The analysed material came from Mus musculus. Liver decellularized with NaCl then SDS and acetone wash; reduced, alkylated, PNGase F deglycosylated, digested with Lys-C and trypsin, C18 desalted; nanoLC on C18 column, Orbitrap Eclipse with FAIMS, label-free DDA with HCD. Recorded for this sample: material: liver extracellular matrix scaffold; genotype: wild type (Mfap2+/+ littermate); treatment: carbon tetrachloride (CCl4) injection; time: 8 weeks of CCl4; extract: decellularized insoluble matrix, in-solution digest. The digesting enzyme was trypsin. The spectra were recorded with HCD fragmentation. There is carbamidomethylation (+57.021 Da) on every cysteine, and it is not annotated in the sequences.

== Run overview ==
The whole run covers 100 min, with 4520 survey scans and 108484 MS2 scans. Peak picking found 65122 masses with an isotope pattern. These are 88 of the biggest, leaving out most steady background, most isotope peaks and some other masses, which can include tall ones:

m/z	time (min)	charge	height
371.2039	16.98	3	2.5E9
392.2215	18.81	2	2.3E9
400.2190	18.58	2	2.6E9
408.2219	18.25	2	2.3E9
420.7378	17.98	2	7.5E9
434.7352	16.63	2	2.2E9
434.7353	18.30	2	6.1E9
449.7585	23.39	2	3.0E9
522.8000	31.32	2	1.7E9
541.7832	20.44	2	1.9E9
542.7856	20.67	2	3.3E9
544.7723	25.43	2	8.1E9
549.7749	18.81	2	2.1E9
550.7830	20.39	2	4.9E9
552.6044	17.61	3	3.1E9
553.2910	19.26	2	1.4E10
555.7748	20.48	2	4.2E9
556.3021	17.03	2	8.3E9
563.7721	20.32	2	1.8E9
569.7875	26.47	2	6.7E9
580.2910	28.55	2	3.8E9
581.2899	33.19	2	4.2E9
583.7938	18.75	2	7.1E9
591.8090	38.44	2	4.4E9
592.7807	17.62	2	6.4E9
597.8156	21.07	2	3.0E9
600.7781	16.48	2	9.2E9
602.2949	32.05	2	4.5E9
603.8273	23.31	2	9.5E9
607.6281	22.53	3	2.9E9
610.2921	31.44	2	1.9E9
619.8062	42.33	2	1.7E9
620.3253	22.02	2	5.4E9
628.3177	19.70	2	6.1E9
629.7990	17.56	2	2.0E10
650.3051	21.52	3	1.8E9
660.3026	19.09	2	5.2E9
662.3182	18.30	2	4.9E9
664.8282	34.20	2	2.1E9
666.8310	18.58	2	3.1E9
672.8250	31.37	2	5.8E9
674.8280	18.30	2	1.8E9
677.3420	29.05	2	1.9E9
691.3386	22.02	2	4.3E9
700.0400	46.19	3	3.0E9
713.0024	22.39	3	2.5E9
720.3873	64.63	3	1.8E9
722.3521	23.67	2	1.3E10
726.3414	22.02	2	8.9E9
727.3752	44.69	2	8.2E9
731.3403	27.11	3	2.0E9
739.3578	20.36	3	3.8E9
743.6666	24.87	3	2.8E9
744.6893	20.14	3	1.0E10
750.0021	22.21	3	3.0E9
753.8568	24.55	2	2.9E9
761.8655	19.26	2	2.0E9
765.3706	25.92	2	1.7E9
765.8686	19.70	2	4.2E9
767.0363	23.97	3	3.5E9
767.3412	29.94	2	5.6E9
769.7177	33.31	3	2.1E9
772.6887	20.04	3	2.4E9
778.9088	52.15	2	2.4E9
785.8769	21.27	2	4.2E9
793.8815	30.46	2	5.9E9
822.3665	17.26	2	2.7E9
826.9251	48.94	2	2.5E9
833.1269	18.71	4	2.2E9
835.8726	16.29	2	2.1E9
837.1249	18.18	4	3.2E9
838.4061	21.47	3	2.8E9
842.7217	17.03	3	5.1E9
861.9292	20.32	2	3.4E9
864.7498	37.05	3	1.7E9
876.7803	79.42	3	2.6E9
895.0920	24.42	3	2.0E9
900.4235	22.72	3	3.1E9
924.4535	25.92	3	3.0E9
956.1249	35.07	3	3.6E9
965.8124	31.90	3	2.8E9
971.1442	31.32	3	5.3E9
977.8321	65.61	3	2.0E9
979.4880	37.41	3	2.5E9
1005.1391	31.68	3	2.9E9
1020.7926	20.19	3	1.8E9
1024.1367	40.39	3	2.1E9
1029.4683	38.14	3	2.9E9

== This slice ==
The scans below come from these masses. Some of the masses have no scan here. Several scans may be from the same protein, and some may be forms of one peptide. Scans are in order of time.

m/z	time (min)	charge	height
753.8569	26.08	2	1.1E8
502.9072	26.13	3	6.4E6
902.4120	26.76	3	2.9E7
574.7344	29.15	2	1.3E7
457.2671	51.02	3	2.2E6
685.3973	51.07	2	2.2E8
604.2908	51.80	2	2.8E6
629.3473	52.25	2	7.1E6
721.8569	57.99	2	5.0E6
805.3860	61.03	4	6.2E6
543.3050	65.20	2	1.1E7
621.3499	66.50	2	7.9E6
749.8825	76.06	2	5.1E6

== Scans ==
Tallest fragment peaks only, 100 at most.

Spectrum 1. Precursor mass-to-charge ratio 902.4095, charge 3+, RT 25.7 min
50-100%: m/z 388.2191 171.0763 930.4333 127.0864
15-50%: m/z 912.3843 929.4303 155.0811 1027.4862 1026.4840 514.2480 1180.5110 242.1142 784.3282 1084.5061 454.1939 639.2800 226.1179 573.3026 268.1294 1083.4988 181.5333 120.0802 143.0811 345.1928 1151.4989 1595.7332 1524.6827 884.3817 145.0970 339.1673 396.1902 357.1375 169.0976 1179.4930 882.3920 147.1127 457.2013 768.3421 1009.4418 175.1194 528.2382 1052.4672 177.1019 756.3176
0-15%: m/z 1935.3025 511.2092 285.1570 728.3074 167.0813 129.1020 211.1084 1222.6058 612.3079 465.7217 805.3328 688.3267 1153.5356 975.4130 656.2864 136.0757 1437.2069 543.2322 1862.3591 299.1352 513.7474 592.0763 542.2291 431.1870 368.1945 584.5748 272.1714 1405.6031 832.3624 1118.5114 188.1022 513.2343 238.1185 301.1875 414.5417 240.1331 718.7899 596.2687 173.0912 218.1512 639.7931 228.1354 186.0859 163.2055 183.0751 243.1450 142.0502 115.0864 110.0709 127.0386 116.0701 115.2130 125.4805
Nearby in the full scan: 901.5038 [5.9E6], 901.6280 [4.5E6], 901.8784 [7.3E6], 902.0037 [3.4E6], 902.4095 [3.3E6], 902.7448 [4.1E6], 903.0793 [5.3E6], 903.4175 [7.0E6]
Top candidate: unassigned

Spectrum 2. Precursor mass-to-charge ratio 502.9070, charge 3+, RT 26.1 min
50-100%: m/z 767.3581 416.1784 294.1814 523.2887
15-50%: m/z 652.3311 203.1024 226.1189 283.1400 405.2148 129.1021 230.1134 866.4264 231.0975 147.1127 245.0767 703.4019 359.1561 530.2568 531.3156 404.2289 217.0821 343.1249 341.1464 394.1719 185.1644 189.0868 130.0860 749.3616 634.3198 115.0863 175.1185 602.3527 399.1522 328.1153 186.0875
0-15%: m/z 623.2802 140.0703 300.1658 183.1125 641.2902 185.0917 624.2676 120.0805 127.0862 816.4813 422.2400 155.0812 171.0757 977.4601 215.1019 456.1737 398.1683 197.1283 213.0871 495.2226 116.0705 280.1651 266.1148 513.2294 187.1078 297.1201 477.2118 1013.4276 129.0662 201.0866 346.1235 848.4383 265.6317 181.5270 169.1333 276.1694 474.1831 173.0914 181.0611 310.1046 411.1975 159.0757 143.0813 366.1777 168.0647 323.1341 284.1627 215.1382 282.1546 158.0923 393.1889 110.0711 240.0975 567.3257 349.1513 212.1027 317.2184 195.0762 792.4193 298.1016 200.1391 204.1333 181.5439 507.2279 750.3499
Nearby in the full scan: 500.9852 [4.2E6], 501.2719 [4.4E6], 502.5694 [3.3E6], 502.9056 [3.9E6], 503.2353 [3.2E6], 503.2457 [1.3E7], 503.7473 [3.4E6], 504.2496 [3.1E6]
Top candidate: TEQGPQVDETQFK, confident, 99%
Fragment matches:
* 120.0805 = imm. F
* 127.0862 = internal-GP-CO
* 129.1021 = y1-H2O
* 130.0860 = y1-NH3
* 147.1127 = y1
* 155.0812 = internal-GP
* 158.0923 = internal-QG-CO
* 186.0875 = internal-QG
* 187.1078 = internal-VD-CO
* 203.1024 = a2
* 212.1027 = internal-TQ-H2O
* 213.0871 = b2-H2O
* 215.1019 = internal-VD
* 217.0821 = internal-DE-CO
* 226.1189 = internal-PQ
* 230.1134 = internal-TQ
* 231.0975 = b2
* 245.0767 = internal-DE
* 276.1694 = y2-H2O
* 283.1400 = internal-QGP
* 294.1814 = y2
* 328.1153 = internal-DET-H2O
* 341.1464 = b3-H2O
* 346.1235 = internal-DET
* 359.1561 = b3
* 398.1683 = b4-H2O
* 399.1522 = b4-NH3
* 404.2289 = y3-H2O
* 405.2148 = y3-NH3
* 411.1975 = internal-QGPQ
* 416.1784 = b4
* 422.2400 = y3
* 474.1831 = internal-DETQ
* 495.2226 = b5-H2O
* 513.2294 = b5
* 523.2887 = y4
* 623.2802 = b6-H2O
* 624.2676 = b6-NH3
* 634.3198 = y5-H2O
* 641.2902 = b6
* 652.3311 = y5
* 767.3581 = y6
* 866.4264 = y7
* 977.4601 = y8-NH3

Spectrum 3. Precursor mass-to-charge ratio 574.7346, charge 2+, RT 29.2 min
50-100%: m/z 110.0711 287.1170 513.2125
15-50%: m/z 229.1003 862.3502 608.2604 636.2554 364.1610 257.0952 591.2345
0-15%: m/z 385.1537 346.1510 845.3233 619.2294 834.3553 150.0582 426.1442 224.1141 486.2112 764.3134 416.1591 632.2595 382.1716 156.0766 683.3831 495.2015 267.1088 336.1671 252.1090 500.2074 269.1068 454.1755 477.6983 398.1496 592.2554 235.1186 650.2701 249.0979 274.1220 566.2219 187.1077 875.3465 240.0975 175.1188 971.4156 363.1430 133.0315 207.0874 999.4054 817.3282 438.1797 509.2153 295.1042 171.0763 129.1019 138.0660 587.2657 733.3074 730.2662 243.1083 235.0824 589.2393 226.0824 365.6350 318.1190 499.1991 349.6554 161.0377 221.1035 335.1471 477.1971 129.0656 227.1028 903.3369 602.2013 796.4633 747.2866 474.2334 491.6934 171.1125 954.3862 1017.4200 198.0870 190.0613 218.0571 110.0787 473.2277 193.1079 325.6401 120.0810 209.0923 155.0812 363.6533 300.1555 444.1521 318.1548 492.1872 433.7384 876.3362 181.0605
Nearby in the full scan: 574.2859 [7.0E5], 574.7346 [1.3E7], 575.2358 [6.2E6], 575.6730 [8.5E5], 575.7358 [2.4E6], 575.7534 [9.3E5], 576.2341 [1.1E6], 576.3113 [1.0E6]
Top candidate: CLQ[Ammonia-loss]NHPEHM, leaning, 70%
Fragment matches:
* 110.0711 = imm. H
* 150.0582 = y1
* 198.0870 = internal-Q[Ammonia-loss]N-CO
* 209.0923 = internal-PE-H2O
* 224.1141 = internal-NH-CO
* 226.0824 = internal-Q[Ammonia-loss]N
* 227.1028 = internal-PE
* 235.1186 = internal-HP
* 249.0979 = internal-EH-H2O
* 252.1090 = internal-NH
* 267.1088 = internal-EH
* 269.1068 = y2-H2O
* 274.1220 = b2
* 287.1170 = y2
* 325.6401 = y5²⁺
* 346.1510 = internal-HPE-H2O
* 363.1430 = internal-Q[Ammonia-loss]NH
* 364.1610 = internal-HPE
* 385.1537 = b3
* 398.1496 = y3-H2O
* 416.1591 = y3
* 438.1797 = y7²⁺
* 491.6934 = b8-NH3²⁺
* 495.2015 = y4-H2O
* 499.1991 = b4
* 500.2074 = b8²⁺
* 513.2125 = y4
* 566.2219 = p-NH3²⁺
* 608.2604 = a5
* 619.2294 = b5-NH3
* 632.2595 = y5-H2O
* 636.2554 = b5
* 650.2701 = y5
* 733.3074 = b6
* 747.2866 = y6-NH3
* 764.3134 = y6
* 834.3553 = a7
* 845.3233 = b7-NH3
* 862.3502 = b7
* 875.3465 = y7
* 971.4156 = a8
* 999.4054 = b8

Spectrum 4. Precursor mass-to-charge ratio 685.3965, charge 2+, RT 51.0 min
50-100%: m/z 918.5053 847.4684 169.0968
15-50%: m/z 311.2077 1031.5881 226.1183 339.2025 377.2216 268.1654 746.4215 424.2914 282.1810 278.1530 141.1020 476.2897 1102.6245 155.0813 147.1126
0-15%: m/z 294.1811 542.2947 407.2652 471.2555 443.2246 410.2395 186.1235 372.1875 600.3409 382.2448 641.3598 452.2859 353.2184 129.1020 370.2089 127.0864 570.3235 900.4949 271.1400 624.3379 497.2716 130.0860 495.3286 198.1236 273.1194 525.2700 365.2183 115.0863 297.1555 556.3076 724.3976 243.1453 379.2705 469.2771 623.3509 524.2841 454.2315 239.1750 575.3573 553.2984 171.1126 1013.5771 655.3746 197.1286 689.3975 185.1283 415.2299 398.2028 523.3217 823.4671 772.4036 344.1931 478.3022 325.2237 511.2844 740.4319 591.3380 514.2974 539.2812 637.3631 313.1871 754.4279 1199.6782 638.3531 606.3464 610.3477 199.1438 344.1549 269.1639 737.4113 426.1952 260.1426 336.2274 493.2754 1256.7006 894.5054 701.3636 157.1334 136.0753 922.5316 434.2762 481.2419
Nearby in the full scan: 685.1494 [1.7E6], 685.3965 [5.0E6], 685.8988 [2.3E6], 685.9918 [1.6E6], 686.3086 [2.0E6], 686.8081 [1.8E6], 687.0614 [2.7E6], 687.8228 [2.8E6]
Top candidate: LGPALATGNVVVMK, confident, 99%
Fragment matches:
* 127.0864 = internal-GP-CO
* 129.1020 = y1-H2O
* 130.0860 = y1-NH3
* 141.1020 = internal-PA-CO
* 147.1126 = y1
* 155.0813 = internal-GP
* 157.1334 = internal-AL-CO
* 169.0968 = internal-PA
* 171.1126 = b2
* 185.1283 = internal-AL
* 199.1438 = internal-VV
* 226.1183 = internal-GPA
* 260.1426 = y2-H2O
* 268.1654 = b3
* 271.1400 = internal-GNV
* 273.1194 = internal-TGN
* 278.1530 = y2
* 282.1810 = internal-PAL
* 311.2077 = a4
* 313.1871 = internal-NVV
* 339.2025 = b4
* 344.1549 = internal-ATGN
* 353.2184 = internal-PALA
* 370.2089 = internal-GNVV
* 372.1875 = internal-TGNV
* 377.2216 = y3
* 415.2299 = y8-H2O²⁺
* 424.2914 = a5
* 434.2762 = b5-H2O
* 452.2859 = b5
* 476.2897 = y4
* 495.3286 = a6
* 511.2844 = internal-PALATG
* 523.3217 = b6
* 575.3573 = y5
* 591.3380 = y12-H2O²⁺
* 600.3409 = y12²⁺
* 689.3975 = y6
* 746.4215 = y7
* 847.4684 = y8
* 894.5054 = b10
* 900.4949 = y9-H2O
* 918.5053 = y9
* 1013.5771 = y10-H2O
* 1031.5881 = y10
* 1102.6245 = y11
* 1199.6782 = y12
* 1256.7006 = y13

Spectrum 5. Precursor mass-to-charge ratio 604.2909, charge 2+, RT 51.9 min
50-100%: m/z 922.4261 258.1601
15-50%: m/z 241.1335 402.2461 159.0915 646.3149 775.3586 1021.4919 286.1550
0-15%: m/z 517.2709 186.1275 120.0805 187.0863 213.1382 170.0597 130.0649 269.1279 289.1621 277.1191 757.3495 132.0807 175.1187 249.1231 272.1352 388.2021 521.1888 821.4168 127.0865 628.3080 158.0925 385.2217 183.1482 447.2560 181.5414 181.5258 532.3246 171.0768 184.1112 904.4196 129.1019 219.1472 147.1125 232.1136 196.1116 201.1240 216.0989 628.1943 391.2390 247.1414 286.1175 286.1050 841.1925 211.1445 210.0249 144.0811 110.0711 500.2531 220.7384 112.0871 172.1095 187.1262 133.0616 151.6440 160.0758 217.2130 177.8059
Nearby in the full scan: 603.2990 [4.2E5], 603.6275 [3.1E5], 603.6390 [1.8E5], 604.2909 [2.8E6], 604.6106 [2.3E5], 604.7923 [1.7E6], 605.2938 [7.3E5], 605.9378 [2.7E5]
Top candidate: WVFEEDIGGR, confident, 99%
Fragment matches:
* 112.0871 = imm. R-NH3
* 120.0805 = imm. F
* 158.0925 = y1-NH3
* 159.0915 = imm. W
* 175.1187 = y1
* 249.1231 = internal-FE-CO
* 258.1601 = a2
* 272.1352 = y3-NH3
* 277.1191 = internal-FE
* 286.1550 = b2
* 289.1621 = y3
* 385.2217 = y4-NH3
* 402.2461 = y4
* 517.2709 = y5
* 521.1888 = internal-FEED
* 628.3080 = y6-H2O
* 646.3149 = y6
* 757.3495 = y7-H2O
* 775.3586 = y7
* 904.4196 = y8-H2O
* 922.4261 = y8
* 1021.4919 = y9

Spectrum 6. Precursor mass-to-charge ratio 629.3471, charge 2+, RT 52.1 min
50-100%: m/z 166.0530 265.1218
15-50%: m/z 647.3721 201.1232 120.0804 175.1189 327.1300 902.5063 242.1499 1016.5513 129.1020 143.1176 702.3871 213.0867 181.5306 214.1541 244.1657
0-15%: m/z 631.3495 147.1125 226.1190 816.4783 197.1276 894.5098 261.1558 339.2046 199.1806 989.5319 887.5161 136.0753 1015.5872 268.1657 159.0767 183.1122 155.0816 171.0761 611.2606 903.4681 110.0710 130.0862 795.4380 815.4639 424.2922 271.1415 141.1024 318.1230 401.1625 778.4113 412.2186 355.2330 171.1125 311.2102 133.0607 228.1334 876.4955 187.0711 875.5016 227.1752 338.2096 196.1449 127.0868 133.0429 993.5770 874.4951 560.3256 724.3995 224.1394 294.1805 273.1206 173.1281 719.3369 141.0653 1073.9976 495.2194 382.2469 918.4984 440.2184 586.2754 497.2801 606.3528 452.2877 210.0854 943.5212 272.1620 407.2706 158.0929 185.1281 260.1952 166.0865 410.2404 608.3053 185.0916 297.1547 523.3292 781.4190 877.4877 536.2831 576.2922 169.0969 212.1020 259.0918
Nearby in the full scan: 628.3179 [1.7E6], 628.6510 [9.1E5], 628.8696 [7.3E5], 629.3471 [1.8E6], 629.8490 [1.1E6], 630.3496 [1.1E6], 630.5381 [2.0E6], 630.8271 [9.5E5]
Relative to scan 4, this peptide measures about 112.10 Da lighter. Shared peaks include that scan's b2, b3, b4, b5, b6 and b10. Moved by the same mass: that scan's y2 to 166.0530 (y1 here), y3 to 265.1218 (y2 here).
Top candidate: LGPALATGNVVVM[Oxidation], confident, 99%
Fragment matches:
* 143.1176 = a2
* 166.0530 = y1
* 171.1125 = b2
* 201.1232 = y2-CH4SO
* 226.1190 = internal-GPA
* 265.1218 = y2
* 268.1657 = b3
* 271.1415 = internal-GNV
* 273.1206 = internal-TGN
* 311.2102 = a4
* 339.2046 = b4
* 424.2922 = a5
* 452.2877 = b5
* 523.3292 = b6
* 606.3528 = b7-H2O
* 778.4113 = b9-NH3
* 795.4380 = b9
* 876.4955 = b10-H2O
* 877.4877 = b10-NH3
* 894.5098 = b10
* 993.5770 = b11

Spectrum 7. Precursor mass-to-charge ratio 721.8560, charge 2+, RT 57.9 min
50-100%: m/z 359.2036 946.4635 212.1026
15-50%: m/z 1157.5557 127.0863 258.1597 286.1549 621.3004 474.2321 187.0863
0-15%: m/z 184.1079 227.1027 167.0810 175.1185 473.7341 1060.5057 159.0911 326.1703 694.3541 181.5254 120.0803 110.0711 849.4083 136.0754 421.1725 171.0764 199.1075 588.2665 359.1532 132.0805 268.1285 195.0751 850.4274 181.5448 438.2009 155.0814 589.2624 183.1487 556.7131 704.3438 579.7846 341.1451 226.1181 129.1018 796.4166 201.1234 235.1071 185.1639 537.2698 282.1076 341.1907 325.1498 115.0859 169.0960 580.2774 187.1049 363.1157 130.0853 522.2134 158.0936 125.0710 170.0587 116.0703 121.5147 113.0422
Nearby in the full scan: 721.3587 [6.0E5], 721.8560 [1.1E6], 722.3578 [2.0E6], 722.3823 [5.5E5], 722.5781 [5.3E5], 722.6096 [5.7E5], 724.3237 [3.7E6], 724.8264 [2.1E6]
Top candidate: VWPNPEVFDPSR, confident, 98%
Fragment matches:
* 120.0803 = imm. F
* 158.0936 = y1-NH3
* 159.0911 = imm. W
* 175.1185 = y1
* 184.1079 = internal-PN-CO
* 199.1075 = internal-PE-CO
* 212.1026 = internal-PN
* 227.1027 = internal-PE
* 258.1597 = a2
* 286.1549 = b2
* 326.1703 = internal-PEV
* 341.1451 = internal-NPE
* 341.1907 = y3-H2O
* 359.2036 = y3
* 438.2009 = internal-PNPE
* 473.7341 = y8²⁺
* 474.2321 = y4
* 537.2698 = internal-PNPEV
* 588.2665 = internal-PEVFD
* 621.3004 = y5
* 849.4083 = y7
* 946.4635 = y8
* 1060.5057 = y9
* 1157.5557 = y10

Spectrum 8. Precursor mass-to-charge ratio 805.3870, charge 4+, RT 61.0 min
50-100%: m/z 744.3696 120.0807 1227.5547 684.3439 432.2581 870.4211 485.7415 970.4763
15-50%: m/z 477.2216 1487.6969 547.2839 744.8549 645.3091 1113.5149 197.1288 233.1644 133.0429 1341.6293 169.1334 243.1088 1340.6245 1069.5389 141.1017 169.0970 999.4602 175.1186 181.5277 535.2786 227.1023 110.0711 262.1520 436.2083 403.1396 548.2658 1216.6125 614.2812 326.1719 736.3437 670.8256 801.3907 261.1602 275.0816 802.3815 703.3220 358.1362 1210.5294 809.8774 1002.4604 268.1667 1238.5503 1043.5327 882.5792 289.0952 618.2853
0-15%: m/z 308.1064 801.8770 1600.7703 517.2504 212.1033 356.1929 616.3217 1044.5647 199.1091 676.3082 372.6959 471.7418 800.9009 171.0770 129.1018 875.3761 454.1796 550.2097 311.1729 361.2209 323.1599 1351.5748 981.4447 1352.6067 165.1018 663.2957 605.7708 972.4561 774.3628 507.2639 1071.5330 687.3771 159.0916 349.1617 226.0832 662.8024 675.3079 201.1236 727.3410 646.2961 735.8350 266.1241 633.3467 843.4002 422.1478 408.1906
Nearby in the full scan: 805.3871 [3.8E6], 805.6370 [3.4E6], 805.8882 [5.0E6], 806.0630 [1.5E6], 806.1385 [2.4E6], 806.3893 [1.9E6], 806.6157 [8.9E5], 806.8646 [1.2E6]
Top candidate: VPAPNHQPEVFCNQIFINNEWHDAVSR, confident, 99%
Fragment matches:
* 110.0711 = imm. H
* 120.0807 = imm. F
* 133.0429 = imm. C(cam)
* 141.1017 = internal-PA-CO
* 159.0916 = imm. W
* 169.0970 = internal-PA
* 169.1334 = a2
* 175.1186 = y1
* 197.1288 = b2
* 199.1091 = internal-PE-CO
* 212.1033 = internal-PN
* 227.1023 = internal-PE
* 233.1644 = internal-IF-CO
* 243.1088 = internal-NQ
* 261.1602 = internal-IF
* 262.1520 = y2
* 266.1241 = internal-HQ
* 268.1667 = b3
* 275.0816 = internal-CN
* 308.1064 = internal-FC
* 326.1719 = internal-PEV
* 349.1617 = internal-PNH
* 356.1929 = internal-NQI
* 358.1362 = internal-NNE
* 361.2209 = y3
* 372.6959 = b7²⁺
* 403.1396 = internal-CNQ
* 422.1478 = internal-FCN
* 432.2581 = y4
* 477.2216 = b9-NH3²⁺
* 485.7415 = b9²⁺
* 517.2504 = internal-PAPNH
* 535.2786 = b10²⁺
* 547.2839 = y5
* 550.2097 = internal-FCNQ
* 605.7708 = y10-NH3²⁺
* 614.2812 = y10²⁺
* 616.3217 = b6
* 645.3091 = internal-PAPNHQ
* 670.8256 = y11²⁺
* 684.3439 = y6
* 703.3220 = internal-PNHQPE
* 735.8350 = y12-NH3²⁺
* 800.9009 = y13²⁺
* 809.8774 = b14²⁺
* 870.4211 = y7
* 970.4763 = b9
* 981.4447 = y8-H2O
* 999.4602 = y8
* 1069.5389 = b10
* 1113.5149 = y9
* 1210.5294 = y10-NH3
* 1216.6125 = b11
* 1227.5547 = y10
* 1340.6245 = y11
* 1341.6293 = y11 13C
* 1487.6969 = y12

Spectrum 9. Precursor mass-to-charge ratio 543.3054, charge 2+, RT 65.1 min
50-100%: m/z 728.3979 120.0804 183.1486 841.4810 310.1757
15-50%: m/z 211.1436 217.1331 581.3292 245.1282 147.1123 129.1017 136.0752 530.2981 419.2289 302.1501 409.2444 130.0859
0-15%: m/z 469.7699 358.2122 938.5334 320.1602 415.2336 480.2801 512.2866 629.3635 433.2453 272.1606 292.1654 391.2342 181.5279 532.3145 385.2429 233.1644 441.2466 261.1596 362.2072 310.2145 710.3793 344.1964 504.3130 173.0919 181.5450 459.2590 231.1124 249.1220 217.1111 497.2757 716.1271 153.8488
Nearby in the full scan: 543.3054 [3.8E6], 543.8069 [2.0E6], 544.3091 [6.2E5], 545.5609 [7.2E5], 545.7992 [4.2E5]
Top candidate: FPLFTAVYK, confident, 99%
Fragment matches:
* 120.0804 = imm. F
* 129.1017 = y1-H2O
* 130.0859 = y1-NH3
* 136.0752 = imm. Y
* 147.1123 = y1
* 173.0919 = internal-TA
* 183.1486 = internal-PL-CO
* 211.1436 = internal-PL
* 217.1331 = a2
* 231.1124 = internal-FT-H2O
* 233.1644 = internal-LF-CO
* 245.1282 = b2
* 249.1220 = internal-FT
* 261.1596 = internal-LF
* 272.1606 = internal-TAV
* 292.1654 = y2-H2O
* 302.1501 = internal-FTA-H2O
* 310.1757 = y2
* 320.1602 = internal-FTA
* 344.1964 = internal-LFT-H2O
* 358.2122 = b3
* 362.2072 = internal-LFT
* 391.2342 = y3-H2O
* 409.2444 = y3
* 419.2289 = internal-FTAV
* 433.2453 = internal-LFTA
* 459.2590 = internal-PLFT
* 469.7699 = y8²⁺
* 480.2801 = y4
* 530.2981 = internal-PLFTA
* 581.3292 = y5
* 629.3635 = internal-PLFTAV
* 710.3793 = y6-H2O
* 728.3979 = y6
* 841.4810 = y7
* 938.5334 = y8

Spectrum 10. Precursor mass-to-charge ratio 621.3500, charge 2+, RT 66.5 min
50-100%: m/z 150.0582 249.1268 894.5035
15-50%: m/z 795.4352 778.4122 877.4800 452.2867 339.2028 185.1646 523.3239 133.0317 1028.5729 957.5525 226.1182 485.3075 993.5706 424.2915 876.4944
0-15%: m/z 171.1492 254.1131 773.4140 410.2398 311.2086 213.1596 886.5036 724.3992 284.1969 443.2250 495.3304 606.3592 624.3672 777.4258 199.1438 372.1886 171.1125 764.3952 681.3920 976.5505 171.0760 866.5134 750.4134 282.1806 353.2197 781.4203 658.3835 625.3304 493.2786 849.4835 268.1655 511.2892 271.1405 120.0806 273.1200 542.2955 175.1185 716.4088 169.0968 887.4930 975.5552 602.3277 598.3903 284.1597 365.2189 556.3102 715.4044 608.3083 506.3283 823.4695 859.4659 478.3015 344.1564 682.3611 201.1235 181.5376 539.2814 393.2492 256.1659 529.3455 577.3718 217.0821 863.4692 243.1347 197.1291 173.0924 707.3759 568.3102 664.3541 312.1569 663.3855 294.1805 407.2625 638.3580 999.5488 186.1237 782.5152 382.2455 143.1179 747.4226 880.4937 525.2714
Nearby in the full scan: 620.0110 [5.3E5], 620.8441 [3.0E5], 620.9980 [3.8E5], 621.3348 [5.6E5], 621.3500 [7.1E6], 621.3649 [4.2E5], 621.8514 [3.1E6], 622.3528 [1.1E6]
Relative to scan 6, this peptide measures about 15.99 Da lighter. The peaks in common include scan 6's b2, b3, b4, b5, b6, b9, b10 and b11. Shifted by that mass: scan 6's y1 to 150.0582, y2 to 249.1268.
Top candidate: LGPALATGNVVVM, confident, 99%
Fragment matches:
* 143.1179 = a2
* 150.0582 = y1
* 169.0968 = internal-PA
* 171.1125 = b2
* 171.1492 = internal-VV-CO
* 173.0924 = internal-AT
* 199.1438 = internal-VV
* 226.1182 = internal-GPA
* 249.1268 = y2
* 256.1659 = internal-ALA
* 268.1655 = b3
* 271.1405 = internal-GNV
* 273.1200 = internal-TGN
* 282.1806 = internal-PAL
* 311.2086 = a4
* 339.2028 = b4
* 344.1564 = internal-ATGN
* 353.2197 = internal-PALA
* 372.1886 = internal-TGNV
* 424.2915 = a5
* 452.2867 = b5
* 495.3304 = a6
* 511.2892 = internal-PALATG
* 523.3239 = b6
* 606.3592 = b7-H2O
* 624.3672 = b7
* 663.3855 = b8-H2O
* 681.3920 = b8
* 777.4258 = b9-H2O
* 778.4122 = b9-NH3
* 795.4352 = b9
* 866.5134 = a10
* 876.4944 = b10-H2O
* 877.4800 = b10-NH3
* 894.5035 = b10
* 975.5552 = b11-H2O
* 976.5505 = b11-NH3
* 993.5706 = b11

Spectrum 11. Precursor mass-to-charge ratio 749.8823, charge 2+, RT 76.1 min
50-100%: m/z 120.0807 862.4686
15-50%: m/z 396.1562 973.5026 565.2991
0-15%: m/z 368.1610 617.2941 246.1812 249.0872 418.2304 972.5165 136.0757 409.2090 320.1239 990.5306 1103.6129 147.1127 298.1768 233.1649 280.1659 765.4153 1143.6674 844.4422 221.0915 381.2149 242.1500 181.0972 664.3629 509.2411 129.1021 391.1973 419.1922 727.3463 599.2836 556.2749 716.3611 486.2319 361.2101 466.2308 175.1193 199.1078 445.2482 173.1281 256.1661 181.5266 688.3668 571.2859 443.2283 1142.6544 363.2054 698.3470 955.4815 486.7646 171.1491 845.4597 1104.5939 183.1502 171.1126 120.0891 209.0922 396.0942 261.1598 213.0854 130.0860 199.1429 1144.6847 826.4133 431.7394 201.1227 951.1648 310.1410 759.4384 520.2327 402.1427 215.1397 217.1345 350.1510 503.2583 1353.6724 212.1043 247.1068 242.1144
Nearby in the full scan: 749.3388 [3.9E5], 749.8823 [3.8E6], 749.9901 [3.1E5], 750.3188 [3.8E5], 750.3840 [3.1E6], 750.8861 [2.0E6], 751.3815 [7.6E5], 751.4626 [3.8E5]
Top candidate: [Formyl]-GYFIQPTVFGDVK, fairly confident, 90%
Fragment matches:
* 120.0807 = imm. F
* 129.1021 = y1-H2O
* 130.0860 = y1-NH3
* 136.0757 = imm. Y
* 147.1127 = y1
* 171.1126 = internal-PT-CO
* 173.1281 = internal-TV-CO
* 181.0972 = internal-PT-H2O
* 199.1078 = internal-PT
* 201.1227 = internal-TV
* 221.0915 = a2
* 233.1649 = internal-FI-CO
* 242.1500 = internal-IQ
* 246.1812 = y2
* 249.0872 = b2
* 261.1598 = internal-FI
* 280.1659 = internal-PTV-H2O
* 298.1768 = internal-PTV
* 320.1239 = internal-FGD
* 361.2101 = y3
* 368.1610 = a3
* 396.1562 = b3
* 418.2304 = y4
* 419.1922 = internal-VFGD
* 431.7394 = y8²⁺
* 445.2482 = internal-PTVF
* 486.7646 = y9-H2O²⁺
* 509.2411 = b4
* 565.2991 = y5
* 617.2941 = internal-PTVFGD
* 664.3629 = y6
* 765.4153 = y7
* 862.4686 = y8
* 972.5165 = y9-H2O
* 973.5026 = y9-NH3
* 990.5306 = y9
* 1103.6129 = y10

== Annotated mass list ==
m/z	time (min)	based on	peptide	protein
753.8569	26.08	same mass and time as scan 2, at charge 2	TEQGPQVDETQFK	Aldh2
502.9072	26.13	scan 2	TEQGPQVDETQFK	Aldh2
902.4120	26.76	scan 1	no label	-
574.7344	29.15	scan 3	CLQ[Ammonia-loss]NHPEHM (uncertain)	Gpd1, if the peptide is right
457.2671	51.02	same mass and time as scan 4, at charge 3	LGPALATGNVVVMK	Aldh2
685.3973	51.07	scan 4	LGPALATGNVVVMK	Aldh2
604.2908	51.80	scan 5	WVFEEDIGGR	Gpd1
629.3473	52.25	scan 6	LGPALATGNVVVM[Oxidation]	Aldh2
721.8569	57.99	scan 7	VWPNPEVFDPSR	Cyp4a10 (or a close relative)
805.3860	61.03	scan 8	VPAPNHQPEVFCNQIFINNEWHDAVSR	Aldh2
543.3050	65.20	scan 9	FPLFTAVYK	Gpd1
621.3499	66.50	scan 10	LGPALATGNVVVM	Aldh2
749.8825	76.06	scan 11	[Formyl]-GYFIQPTVFGDVK	Aldh2

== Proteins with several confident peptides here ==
- Scans 2, 4, 6, 8, 10 and 11: 5 peptides of Aldehyde dehydrogenase, mitochondrial (Aldh2, P47738). These scans cover residues 27-53, 198-211, 358-370 and 397-409 of its 519 residues.
- Scans 5 and 9: 2 peptides of Glycerol-3-phosphate dehydrogenase [NAD(+)], cytoplasmic (Gpd1, P13707). These scans cover residues 39-48 and 319-327 of its 349 residues. Scan 3 may belong here too.